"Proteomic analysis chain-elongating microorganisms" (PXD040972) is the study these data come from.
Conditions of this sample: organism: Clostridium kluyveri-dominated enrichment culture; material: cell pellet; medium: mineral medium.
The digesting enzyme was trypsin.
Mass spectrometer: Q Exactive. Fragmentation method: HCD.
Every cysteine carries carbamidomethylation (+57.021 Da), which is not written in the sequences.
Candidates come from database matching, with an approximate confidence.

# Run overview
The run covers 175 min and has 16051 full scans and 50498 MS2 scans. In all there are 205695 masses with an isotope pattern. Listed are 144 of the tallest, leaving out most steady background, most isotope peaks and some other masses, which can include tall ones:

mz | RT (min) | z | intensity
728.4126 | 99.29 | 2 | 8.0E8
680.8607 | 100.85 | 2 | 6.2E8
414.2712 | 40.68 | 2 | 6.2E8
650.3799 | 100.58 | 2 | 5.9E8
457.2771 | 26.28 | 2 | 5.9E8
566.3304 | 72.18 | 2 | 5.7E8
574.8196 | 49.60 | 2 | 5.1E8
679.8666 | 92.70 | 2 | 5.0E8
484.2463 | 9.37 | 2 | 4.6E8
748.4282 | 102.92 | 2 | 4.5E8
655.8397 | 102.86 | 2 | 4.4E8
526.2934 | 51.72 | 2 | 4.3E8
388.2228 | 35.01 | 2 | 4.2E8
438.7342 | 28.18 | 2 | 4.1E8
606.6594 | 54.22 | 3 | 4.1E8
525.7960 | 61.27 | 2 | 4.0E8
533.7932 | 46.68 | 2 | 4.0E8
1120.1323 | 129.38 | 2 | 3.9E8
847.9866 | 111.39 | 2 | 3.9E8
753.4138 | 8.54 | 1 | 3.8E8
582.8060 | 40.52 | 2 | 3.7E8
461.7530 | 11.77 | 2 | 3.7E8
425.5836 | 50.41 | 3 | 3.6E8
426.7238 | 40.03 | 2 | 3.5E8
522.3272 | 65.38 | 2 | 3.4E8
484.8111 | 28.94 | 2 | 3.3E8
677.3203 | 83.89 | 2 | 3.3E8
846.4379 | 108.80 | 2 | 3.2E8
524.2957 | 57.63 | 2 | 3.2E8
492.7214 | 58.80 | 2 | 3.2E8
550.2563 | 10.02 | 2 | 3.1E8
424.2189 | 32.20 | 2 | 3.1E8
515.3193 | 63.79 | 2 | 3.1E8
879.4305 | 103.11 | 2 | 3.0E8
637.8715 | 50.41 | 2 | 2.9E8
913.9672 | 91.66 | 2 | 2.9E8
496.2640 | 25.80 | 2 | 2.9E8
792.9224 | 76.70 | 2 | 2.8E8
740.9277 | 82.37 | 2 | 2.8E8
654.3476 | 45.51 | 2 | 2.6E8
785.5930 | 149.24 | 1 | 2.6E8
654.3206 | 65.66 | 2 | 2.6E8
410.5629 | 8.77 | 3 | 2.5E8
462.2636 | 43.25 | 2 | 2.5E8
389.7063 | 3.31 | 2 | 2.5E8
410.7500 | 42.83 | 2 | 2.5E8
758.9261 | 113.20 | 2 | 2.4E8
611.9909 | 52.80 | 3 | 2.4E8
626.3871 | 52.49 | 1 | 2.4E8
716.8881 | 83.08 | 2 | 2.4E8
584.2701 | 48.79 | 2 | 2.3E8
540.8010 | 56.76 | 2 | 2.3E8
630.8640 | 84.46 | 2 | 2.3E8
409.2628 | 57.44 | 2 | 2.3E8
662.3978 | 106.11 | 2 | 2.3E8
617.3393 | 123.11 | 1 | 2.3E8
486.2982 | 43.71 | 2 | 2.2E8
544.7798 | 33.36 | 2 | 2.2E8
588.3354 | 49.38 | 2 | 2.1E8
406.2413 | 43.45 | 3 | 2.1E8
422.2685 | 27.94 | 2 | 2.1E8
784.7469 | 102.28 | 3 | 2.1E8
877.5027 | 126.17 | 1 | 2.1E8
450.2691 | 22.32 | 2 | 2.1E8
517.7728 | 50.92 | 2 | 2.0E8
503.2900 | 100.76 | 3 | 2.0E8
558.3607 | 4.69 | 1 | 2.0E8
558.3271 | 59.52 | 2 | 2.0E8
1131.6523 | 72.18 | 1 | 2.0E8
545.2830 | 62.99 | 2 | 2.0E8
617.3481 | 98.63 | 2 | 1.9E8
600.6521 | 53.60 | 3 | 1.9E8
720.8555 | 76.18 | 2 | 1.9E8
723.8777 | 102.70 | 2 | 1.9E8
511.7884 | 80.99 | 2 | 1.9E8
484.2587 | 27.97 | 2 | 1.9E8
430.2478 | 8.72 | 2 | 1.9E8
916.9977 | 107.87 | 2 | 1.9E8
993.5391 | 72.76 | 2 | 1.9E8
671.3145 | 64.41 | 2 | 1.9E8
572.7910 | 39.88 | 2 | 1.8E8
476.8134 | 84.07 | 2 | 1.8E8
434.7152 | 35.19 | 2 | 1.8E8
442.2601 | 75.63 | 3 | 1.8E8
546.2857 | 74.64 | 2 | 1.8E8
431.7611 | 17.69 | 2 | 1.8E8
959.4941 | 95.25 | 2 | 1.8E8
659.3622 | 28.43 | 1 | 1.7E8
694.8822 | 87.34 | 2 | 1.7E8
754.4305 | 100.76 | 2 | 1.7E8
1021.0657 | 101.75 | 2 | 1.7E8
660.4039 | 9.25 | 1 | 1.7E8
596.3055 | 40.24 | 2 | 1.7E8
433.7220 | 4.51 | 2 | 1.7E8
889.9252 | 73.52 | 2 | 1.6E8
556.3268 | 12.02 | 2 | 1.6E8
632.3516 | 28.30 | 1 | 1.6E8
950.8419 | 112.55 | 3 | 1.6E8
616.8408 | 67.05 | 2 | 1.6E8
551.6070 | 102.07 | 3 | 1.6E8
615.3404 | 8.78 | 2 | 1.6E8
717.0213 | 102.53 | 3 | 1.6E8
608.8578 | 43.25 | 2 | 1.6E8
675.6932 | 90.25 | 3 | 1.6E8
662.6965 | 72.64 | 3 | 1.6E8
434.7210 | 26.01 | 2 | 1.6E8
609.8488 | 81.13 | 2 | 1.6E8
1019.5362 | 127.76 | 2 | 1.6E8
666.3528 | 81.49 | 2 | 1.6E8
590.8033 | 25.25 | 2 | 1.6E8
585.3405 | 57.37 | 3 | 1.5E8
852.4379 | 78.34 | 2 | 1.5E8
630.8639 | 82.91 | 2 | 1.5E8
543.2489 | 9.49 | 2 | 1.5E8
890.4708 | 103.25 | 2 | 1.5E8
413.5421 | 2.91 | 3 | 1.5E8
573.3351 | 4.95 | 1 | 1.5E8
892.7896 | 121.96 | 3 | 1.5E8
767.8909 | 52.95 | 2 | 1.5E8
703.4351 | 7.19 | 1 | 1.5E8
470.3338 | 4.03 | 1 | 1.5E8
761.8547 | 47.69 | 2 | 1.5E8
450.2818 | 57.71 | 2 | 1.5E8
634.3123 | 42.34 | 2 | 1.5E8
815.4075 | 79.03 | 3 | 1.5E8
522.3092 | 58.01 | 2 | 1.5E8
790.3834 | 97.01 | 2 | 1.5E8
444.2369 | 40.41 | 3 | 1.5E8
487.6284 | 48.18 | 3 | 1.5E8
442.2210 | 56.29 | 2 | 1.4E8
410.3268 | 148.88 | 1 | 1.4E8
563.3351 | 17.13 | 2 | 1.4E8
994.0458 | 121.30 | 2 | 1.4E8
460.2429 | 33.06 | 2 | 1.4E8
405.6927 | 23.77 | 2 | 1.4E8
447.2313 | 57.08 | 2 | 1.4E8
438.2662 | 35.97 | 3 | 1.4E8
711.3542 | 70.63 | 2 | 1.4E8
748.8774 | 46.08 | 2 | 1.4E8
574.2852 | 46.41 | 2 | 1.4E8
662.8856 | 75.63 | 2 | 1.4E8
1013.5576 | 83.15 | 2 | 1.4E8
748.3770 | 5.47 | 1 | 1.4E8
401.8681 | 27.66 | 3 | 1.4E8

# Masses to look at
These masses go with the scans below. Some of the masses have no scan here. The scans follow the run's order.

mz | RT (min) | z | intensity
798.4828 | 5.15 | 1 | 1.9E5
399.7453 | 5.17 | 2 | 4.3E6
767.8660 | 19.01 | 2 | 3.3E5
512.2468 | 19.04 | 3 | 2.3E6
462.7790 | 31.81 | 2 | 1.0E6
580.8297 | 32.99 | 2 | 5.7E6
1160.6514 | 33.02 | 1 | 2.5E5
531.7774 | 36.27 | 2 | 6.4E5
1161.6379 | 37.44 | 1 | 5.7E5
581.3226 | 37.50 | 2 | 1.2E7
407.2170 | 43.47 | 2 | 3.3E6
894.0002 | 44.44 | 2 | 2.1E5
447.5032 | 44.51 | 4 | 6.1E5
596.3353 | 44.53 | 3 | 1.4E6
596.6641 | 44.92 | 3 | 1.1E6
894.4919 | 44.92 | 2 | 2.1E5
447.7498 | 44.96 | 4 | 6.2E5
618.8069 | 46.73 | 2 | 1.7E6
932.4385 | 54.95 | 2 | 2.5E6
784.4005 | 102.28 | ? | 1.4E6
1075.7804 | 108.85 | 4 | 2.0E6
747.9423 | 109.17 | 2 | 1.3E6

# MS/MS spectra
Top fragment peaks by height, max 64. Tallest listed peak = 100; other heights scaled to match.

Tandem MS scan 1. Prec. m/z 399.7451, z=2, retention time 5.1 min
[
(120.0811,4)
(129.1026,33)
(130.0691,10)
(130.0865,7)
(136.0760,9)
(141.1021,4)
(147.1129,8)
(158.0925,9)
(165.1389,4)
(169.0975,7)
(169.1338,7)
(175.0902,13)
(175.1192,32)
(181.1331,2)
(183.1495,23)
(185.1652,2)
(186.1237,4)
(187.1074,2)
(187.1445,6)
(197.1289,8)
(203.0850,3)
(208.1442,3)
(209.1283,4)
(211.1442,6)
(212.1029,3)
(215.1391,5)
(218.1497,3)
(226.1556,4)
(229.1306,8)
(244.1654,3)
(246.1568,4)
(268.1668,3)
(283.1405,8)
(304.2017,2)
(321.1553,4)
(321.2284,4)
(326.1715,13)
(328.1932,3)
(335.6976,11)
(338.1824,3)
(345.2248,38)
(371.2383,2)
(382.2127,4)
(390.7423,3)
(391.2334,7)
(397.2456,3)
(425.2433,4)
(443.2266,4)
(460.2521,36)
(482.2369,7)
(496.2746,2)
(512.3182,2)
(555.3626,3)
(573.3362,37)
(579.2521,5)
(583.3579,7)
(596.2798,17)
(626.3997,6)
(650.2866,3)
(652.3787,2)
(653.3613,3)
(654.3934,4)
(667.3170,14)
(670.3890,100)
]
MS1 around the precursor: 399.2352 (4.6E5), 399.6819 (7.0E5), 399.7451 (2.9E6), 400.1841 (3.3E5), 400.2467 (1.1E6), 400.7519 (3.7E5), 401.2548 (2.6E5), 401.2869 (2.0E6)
Annotated peaks: {"670.3890": "y6", "345.2248": "y3", "573.3362": "y5", "460.2521": "y4", "175.1192": "y1", "183.1495": "int(PI-CO)", "326.1715": "int(PID)", "335.6976": "y6++", "158.0925": "y1-NH3", "229.1306": "y2-NH3", "391.2334": "precursor-NH3++", "211.1442": "int(PI)", "209.1283": "b2-NH3", "226.1556": "b2", "443.2266": "y4-NH3", "425.2433": "int(PIDV)", "321.2284": "b3-H2O", "246.1568": "y2", "268.1668": "b5-H2O++", "390.7423": "precursor-H2O++", "653.3613": "y6-NH3", "208.1442": "b2-H2O", "496.2746": "int(PIDVA)", "652.3787": "y6-H2O"}
Peptide: KPIDVAR (prob. 99%)

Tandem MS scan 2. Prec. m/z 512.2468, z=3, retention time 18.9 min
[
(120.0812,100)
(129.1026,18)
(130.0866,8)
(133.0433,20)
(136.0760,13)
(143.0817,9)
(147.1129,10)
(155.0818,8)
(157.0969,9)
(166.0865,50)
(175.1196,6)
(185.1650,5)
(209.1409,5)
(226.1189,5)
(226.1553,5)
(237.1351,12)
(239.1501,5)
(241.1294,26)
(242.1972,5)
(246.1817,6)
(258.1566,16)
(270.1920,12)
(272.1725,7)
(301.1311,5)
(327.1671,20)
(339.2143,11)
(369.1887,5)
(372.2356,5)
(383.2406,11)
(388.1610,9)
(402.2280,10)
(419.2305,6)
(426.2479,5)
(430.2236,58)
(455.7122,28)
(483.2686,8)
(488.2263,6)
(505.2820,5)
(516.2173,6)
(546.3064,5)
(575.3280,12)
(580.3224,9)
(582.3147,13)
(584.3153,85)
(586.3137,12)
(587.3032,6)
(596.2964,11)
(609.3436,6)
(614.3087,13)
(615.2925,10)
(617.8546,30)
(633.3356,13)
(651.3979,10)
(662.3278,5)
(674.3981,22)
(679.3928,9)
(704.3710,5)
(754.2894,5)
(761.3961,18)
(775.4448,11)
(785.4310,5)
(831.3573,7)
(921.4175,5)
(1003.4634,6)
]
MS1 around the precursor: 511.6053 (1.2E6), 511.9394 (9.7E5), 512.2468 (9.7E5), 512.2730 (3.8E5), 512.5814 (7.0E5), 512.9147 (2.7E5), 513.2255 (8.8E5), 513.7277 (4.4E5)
Annotated peaks: {"430.2236": "b3", "133.0433": "imm C(cam)", "129.1026": "y1-H2O", "761.3961": "y7", "136.0760": "imm Y", "614.3087": "b5", "633.3356": "y5", "586.3137": "a5", "270.1920": "b2", "383.2406": "y3", "596.2964": "b5-H2O", "402.2280": "a3", "147.1129": "y1", "388.1610": "int(SYH)", "130.0866": "y1-NH3", "831.3573": "b7", "246.1817": "y2", "921.4175": "y8", "546.3064": "y4", "704.3710": "y6", "242.1972": "a2"}
Peptide: RICPSCGASYHVK (prob. 99%)

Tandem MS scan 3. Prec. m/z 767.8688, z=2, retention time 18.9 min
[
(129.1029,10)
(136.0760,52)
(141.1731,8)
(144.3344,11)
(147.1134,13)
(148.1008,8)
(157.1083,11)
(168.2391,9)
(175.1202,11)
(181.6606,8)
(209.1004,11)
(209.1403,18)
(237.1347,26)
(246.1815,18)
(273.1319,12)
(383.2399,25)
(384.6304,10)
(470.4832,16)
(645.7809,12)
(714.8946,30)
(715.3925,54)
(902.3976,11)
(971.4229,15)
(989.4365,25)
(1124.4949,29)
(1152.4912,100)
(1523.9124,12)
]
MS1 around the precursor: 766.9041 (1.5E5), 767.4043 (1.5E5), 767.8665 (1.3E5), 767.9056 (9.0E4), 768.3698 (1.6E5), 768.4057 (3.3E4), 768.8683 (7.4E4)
The same neutral mass as scan 2, at another charge and at about the same time. Shared peaks include scan 2's y1, y2 and y3.
Annotated peaks: {"1152.4912": "b10", "136.0760": "imm Y", "1124.4949": "a10", "237.1347": "int(HV)", "383.2399": "y3", "989.4365": "b9", "246.1815": "y2", "209.1403": "int(HV-CO)", "971.4229": "b9-H2O", "147.1134": "y1", "902.3976": "b8", "129.1029": "y1-H2O"}
Peptide: RICPSCGASYHVK (prob. 90%)

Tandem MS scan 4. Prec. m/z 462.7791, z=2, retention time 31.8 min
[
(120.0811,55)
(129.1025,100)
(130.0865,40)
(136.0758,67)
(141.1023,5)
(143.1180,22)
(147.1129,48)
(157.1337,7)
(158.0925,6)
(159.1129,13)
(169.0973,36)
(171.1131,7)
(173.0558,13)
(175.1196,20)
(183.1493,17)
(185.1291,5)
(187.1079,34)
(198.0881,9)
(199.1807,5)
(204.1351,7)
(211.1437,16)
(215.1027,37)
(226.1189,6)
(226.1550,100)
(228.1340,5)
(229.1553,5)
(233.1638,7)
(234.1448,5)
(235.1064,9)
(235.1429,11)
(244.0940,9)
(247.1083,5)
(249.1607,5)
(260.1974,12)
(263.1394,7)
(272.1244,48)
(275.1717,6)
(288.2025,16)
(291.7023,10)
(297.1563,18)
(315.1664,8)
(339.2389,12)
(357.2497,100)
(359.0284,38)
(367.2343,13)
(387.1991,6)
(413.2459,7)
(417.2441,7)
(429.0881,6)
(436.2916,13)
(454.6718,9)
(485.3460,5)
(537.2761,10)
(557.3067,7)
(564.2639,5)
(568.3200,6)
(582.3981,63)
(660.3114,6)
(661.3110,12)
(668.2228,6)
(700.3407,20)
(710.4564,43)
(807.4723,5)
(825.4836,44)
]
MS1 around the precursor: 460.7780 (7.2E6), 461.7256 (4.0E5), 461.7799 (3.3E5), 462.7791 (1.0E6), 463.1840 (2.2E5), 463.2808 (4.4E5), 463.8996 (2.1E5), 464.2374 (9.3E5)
Annotated peaks: {"129.1025": "y1-H2O", "357.2497": "y3", "582.3981": "y5", "272.1244": "b3", "147.1129": "y1", "825.4836": "y8", "710.4564": "y7", "130.0865": "y1-NH3", "215.1027": "b2", "187.1079": "a2", "436.2916": "int(PKPL)", "260.1974": "y2", "339.2389": "y3-H2O", "291.7023": "y5++", "244.0940": "int(DGA)", "413.2459": "y8++", "226.1189": "int(GAP)", "485.3460": "y4", "807.4723": "y8-H2O"}
Peptide: VDGAPKPLK (prob. 99%)

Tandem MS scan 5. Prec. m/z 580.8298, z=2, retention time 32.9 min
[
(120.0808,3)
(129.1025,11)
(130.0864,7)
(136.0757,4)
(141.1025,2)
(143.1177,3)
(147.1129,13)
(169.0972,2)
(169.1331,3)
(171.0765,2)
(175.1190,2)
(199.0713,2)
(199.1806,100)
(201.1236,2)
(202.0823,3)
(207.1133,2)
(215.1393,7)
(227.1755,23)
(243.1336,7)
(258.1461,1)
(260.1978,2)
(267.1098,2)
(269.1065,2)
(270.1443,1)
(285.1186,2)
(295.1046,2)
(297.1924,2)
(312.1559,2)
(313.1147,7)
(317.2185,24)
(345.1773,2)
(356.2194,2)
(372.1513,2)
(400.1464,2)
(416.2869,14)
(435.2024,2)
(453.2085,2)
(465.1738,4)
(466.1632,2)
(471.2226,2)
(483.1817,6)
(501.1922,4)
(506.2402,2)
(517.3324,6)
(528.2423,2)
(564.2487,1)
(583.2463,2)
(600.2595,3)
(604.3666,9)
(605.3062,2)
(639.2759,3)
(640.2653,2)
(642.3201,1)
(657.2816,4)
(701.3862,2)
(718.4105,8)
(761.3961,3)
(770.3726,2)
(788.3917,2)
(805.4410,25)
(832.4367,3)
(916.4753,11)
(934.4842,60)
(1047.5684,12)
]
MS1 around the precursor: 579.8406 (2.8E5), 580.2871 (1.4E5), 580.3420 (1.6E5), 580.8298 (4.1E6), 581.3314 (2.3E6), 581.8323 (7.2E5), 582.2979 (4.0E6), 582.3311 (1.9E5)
Annotated peaks: {"199.1806": "a2", "934.4842": "y9", "805.4410": "y8", "317.2185": "y3", "227.1755": "b2", "416.2869": "y4", "147.1129": "y1", "1047.5684": "y10", "916.4753": "y9-H2O", "129.1025": "y1-H2O", "604.3666": "y6", "718.4105": "y7", "130.0864": "y1-NH3", "243.1336": "int(IE)", "215.1393": "int(IE-CO)", "517.3324": "y5", "202.0823": "int(SN)", "260.1978": "y2", "701.3862": "y7-NH3", "356.2194": "b3", "345.1773": "int(STVG)", "201.1236": "int(TV)", "258.1461": "int(TVG)"}
Peptide: IIESNSTVGIK (prob. 99%)

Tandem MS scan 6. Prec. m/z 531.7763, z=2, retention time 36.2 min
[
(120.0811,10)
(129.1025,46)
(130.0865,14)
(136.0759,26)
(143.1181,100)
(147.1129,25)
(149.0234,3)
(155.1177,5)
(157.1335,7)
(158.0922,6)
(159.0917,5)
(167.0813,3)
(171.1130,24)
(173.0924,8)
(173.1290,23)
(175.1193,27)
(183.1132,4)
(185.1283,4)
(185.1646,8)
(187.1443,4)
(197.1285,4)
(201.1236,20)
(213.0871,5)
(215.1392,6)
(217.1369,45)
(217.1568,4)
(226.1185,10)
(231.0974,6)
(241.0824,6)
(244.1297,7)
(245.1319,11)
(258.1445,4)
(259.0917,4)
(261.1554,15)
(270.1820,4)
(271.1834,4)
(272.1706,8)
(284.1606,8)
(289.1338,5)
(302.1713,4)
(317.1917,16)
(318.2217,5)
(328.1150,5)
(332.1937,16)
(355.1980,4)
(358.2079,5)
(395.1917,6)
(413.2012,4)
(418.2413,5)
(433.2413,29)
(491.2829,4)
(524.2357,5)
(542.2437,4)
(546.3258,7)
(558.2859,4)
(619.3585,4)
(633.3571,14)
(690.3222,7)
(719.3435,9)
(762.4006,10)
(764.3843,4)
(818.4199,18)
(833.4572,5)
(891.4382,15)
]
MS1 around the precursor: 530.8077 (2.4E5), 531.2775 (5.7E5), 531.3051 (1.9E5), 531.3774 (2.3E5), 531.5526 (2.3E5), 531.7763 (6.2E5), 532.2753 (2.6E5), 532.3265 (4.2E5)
Annotated peaks: {"143.1181": "a2", "129.1025": "y1-H2O", "433.2413": "y4", "147.1129": "y1", "171.1130": "b2", "332.1937": "y3", "261.1554": "y2", "891.4382": "y8", "633.3571": "y6", "130.0865": "y1-NH3", "762.4006": "y7", "284.1606": "int(SLT-H2O)", "244.1297": "y2-NH3", "546.3258": "y5", "302.1713": "int(SLT)"}
Peptide: GIEESLTANK isolated at M+1 (prob. 99%)

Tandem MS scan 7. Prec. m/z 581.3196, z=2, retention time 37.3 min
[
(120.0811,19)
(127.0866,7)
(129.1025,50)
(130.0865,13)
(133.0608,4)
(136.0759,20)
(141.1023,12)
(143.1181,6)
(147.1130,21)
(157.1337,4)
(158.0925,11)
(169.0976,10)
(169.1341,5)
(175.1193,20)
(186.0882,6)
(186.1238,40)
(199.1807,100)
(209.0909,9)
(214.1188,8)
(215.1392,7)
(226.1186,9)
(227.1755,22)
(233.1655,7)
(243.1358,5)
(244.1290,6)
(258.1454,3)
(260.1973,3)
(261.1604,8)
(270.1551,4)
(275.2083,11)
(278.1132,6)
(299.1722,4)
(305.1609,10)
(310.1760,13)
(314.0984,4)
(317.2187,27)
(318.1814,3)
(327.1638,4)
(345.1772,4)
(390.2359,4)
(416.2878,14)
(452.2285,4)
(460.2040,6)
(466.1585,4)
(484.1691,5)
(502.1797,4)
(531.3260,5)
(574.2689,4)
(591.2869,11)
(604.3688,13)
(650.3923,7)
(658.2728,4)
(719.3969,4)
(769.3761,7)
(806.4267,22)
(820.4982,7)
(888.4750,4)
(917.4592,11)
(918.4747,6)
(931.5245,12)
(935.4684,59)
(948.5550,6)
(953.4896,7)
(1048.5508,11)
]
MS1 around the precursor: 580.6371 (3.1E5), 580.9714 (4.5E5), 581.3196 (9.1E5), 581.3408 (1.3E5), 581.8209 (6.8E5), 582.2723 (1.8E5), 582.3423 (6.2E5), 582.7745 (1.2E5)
Compared with scan 5, the neutral mass is about 0.98 Da heavier. Recurring here: scan 5's b2, y1, y2, y3, y4 and y6. Shifted by that mass: scan 5's y7 to 719.3969, y8 to 806.4267, y9 to 935.4684, y10 to 1048.5508.
Annotated peaks: {"199.1807": "a2", "935.4684": "y9", "129.1025": "y1-H2O", "317.2187": "y3", "227.1755": "b2", "806.4267": "y8", "147.1130": "y1", "416.2878": "y4", "130.0865": "y1-NH3", "604.3688": "y6", "1048.5508": "y10", "917.4592": "y9-H2O", "215.1392": "int(IE-CO)", "243.1358": "int(IE)", "345.1772": "int(STVG)", "719.3969": "y7", "260.1973": "y2", "258.1454": "int(TVG)"}
Peptide: IIESN(deam)STVGIK (prob. 99%)

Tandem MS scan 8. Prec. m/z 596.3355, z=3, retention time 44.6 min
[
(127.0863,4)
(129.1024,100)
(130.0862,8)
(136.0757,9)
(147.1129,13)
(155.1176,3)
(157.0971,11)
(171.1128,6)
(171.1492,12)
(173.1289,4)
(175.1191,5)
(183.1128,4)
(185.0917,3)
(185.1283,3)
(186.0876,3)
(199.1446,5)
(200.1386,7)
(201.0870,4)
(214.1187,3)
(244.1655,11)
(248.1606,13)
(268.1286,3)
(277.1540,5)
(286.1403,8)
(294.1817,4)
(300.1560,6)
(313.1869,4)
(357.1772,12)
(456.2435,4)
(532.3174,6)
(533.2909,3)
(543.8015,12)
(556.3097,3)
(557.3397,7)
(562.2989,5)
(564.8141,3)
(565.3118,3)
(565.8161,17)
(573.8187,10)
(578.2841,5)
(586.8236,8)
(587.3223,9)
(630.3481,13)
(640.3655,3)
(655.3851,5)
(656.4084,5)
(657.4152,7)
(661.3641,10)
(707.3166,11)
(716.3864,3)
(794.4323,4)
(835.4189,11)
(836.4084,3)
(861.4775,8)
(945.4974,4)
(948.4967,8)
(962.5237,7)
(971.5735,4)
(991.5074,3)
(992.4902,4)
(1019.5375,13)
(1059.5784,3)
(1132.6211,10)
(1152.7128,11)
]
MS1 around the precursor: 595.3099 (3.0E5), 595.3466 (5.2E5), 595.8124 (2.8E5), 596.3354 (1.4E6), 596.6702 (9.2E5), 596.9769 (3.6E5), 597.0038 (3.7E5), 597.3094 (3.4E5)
Annotated peaks: {"129.1024": "y1-H2O", "1019.5375": "y9", "248.1606": "y2", "147.1129": "y1", "357.1772": "int(GVEA)", "835.4189": "y7", "707.3166": "y6", "1132.6211": "y10", "948.4967": "y8", "130.0862": "y1-NH3", "286.1403": "int(GVE)", "200.1386": "b2", "300.1560": "int(VEA)", "655.3851": "b7", "578.2841": "y5", "794.4323": "y15++", "183.1128": "b2-NH3", "716.3864": "y13++", "556.3097": "b6", "268.1286": "int(GVE-H2O)"}
Peptide: AKGVEAVLAIKENSETK (prob. 99%)

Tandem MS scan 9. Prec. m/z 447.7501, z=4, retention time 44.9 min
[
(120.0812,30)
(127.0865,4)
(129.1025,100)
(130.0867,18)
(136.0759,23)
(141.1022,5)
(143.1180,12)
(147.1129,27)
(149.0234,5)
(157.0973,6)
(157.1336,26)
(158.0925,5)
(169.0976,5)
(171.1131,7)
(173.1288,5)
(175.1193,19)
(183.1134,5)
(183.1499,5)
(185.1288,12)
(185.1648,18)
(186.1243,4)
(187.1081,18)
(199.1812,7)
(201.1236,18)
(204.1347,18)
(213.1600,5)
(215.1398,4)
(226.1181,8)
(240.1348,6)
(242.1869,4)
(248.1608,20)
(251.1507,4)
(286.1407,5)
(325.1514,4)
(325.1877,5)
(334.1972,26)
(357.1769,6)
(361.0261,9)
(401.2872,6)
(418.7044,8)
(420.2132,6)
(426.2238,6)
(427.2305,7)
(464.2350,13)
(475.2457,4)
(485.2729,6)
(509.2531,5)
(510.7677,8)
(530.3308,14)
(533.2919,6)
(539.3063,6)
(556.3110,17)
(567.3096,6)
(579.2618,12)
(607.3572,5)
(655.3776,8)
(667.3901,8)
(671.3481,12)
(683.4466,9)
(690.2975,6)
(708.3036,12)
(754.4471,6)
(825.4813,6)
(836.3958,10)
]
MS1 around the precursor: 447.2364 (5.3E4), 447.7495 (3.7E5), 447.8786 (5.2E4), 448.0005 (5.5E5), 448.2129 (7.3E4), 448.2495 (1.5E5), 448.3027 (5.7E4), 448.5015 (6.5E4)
Against scan 8, the neutral mass is about 0.99 Da heavier. Shared peaks include scan 8's b6, b7, y1 and y2. Shifted by that mass: that scan's y5 to 579.2618, y6 to 708.3036, y7 to 836.3958.
Annotated peaks: {"129.1025": "y1-H2O", "147.1129": "y1", "248.1608": "y2", "130.0867": "y1-NH3", "556.3110": "b6", "464.2350": "y4", "708.3036": "y6", "579.2618": "y5", "836.3958": "y7", "510.7677": "y9++", "655.3776": "b7", "418.7044": "y7++", "357.1769": "int(GVEA)", "485.2729": "b5", "690.2975": "y6-H2O", "567.3096": "y10++", "240.1348": "b3-NH3", "183.1134": "b2-NH3", "286.1407": "int(GVE)", "475.2457": "y8++"}
Peptide: AKGVEAVLAIKEN(deam)SETK (prob. 99%)

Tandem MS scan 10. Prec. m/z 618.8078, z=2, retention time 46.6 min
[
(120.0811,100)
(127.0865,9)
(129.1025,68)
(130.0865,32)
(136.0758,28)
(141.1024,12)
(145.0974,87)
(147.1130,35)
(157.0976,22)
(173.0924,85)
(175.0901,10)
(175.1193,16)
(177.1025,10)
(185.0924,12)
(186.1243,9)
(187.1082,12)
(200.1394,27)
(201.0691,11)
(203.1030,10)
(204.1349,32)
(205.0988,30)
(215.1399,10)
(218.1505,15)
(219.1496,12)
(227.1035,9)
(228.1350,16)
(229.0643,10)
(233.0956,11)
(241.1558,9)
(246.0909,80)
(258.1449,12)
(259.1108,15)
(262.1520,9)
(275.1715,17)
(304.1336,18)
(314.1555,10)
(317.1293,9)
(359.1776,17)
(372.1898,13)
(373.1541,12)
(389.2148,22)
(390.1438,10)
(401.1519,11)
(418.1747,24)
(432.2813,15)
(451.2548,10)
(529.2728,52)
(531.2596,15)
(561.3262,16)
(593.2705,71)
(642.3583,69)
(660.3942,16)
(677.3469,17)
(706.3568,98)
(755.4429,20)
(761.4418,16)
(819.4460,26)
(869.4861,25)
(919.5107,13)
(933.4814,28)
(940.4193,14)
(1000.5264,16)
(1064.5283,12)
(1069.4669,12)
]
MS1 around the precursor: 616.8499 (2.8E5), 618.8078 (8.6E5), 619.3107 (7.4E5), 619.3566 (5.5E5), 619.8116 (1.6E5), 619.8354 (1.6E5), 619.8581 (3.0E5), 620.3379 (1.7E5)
Annotated peaks: {"706.3568": "y7", "145.0974": "a2", "173.0924": "b2", "246.0909": "int(MN)", "593.2705": "y6", "642.3583": "y7-CH4SO", "129.1025": "y1-H2O", "529.2728": "y6-CH4SO", "147.1130": "y1", "130.0865": "y1-NH3", "204.1349": "y2", "933.4814": "y9", "200.1394": "int(NI-CO)", "819.4460": "y8", "869.4861": "y9-CH4SO", "418.1747": "b4", "389.2148": "y4", "755.4429": "y8-CH4SO", "304.1336": "b3", "275.1715": "y3", "359.1776": "int(MNI)", "228.1350": "int(NI)", "1000.5264": "y10-CH4SO", "531.2596": "b5", "372.1898": "y4-NH3", "1064.5283": "y10", "187.1082": "y2-NH3", "258.1449": "y3-NH3", "401.1519": "b4-NH3", "390.1438": "int(GM(ox)NA)", "186.1243": "y2-H2O", "317.1293": "int(AMN)"}
Peptide: TAMNILGM(ox)NAGK (prob. 99%)

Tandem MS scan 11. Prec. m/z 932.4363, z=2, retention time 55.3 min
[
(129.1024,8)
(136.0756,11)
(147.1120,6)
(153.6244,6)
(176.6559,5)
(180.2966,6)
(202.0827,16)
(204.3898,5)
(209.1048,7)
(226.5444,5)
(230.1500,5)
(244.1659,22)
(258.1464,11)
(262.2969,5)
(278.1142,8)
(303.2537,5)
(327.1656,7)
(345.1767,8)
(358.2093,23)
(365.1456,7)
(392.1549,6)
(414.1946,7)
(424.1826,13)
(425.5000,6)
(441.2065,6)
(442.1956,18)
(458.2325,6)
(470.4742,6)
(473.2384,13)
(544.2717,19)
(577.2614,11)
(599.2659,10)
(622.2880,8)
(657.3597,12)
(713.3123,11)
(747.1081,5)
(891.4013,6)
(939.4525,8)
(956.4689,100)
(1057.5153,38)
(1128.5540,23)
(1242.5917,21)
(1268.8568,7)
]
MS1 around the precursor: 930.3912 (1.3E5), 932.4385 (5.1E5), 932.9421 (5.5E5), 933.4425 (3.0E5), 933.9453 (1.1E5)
Annotated peaks: {"956.4689": "y9", "1057.5153": "y10", "358.2093": "y3", "1128.5540": "y11", "244.1659": "y2", "1242.5917": "y12", "544.2717": "y5", "442.1956": "b5-NH3", "202.0827": "int(SN)", "473.2384": "y4", "657.3597": "y6", "136.0756": "imm Y", "258.1464": "b3", "599.2659": "int(PSDIAD)", "278.1142": "int(NY)", "345.1767": "b4", "129.1024": "y1-H2O", "622.2880": "b6", "939.4525": "y9-NH3", "365.1456": "int(SNY)", "327.1656": "b4-H2O", "441.2065": "b5-H2O", "392.1549": "int(NYN)", "147.1120": "y1", "230.1500": "a3"}
Peptide: SGISNYNATPSDIADNPK (prob. 99%)

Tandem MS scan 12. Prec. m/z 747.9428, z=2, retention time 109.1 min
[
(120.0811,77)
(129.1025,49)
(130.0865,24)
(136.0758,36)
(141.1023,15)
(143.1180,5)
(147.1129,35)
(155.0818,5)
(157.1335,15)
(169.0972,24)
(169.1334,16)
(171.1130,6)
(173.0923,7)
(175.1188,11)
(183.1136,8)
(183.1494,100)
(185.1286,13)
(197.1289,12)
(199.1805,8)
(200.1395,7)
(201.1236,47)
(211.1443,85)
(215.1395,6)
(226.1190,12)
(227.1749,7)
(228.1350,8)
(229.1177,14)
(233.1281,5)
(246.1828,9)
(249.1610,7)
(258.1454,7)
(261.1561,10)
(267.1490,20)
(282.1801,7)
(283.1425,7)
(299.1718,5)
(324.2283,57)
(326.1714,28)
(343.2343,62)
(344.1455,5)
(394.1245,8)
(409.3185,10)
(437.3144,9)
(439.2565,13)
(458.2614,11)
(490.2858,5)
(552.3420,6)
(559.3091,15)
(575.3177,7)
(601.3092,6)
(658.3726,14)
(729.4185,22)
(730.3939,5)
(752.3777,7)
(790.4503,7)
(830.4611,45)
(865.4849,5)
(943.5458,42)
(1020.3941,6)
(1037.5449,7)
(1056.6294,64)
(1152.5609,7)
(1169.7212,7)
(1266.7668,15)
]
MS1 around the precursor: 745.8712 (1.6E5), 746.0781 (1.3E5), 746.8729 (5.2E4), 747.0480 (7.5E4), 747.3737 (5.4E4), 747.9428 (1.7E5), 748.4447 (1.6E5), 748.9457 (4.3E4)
Annotated peaks: {"1056.6294": "y10", "343.2343": "y3", "324.2283": "int(IPI)", "129.1025": "y1-H2O", "201.1236": "a2", "830.4611": "y8", "943.5458": "y9", "147.1129": "y1", "326.1714": "b3", "130.0865": "y1-NH3", "729.4185": "y7", "1266.7668": "y12", "559.3091": "y5", "229.1177": "b2", "658.3726": "y6", "439.2565": "b4", "458.2614": "y4", "437.3144": "int(IPIL)", "246.1828": "y2", "1169.7212": "y11", "552.3420": "b5"}
Peptide: DIPILITAVTDPVK (prob. 99%)

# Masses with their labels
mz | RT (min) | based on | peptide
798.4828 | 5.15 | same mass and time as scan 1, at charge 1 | KPIDVAR
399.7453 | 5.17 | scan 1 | KPIDVAR
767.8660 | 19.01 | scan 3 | RICPSCGASYHVK
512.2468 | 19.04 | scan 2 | RICPSCGASYHVK
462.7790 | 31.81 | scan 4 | VDGAPKPLK
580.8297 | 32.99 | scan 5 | IIESNSTVGIK
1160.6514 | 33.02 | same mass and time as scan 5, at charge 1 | IIESNSTVGIK
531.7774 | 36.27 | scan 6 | GIEESLTANK isolated at M+1
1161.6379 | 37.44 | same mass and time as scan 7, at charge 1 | IIESN(deam)STVGIK
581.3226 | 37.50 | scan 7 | IIESN(deam)STVGIK
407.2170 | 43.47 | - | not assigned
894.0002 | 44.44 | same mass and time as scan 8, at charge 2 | AKGVEAVLAIKENSETK
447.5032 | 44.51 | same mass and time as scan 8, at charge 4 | AKGVEAVLAIKENSETK
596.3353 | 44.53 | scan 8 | AKGVEAVLAIKENSETK
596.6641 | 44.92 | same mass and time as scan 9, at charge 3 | AKGVEAVLAIKEN(deam)SETK
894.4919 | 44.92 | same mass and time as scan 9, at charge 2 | AKGVEAVLAIKEN(deam)SETK
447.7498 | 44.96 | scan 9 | AKGVEAVLAIKEN(deam)SETK
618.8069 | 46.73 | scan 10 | TAMNILGM(ox)NAGK
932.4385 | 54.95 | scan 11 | SGISNYNATPSDIADNPK
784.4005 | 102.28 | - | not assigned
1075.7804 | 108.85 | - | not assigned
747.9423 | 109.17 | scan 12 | DIPILITAVTDPVK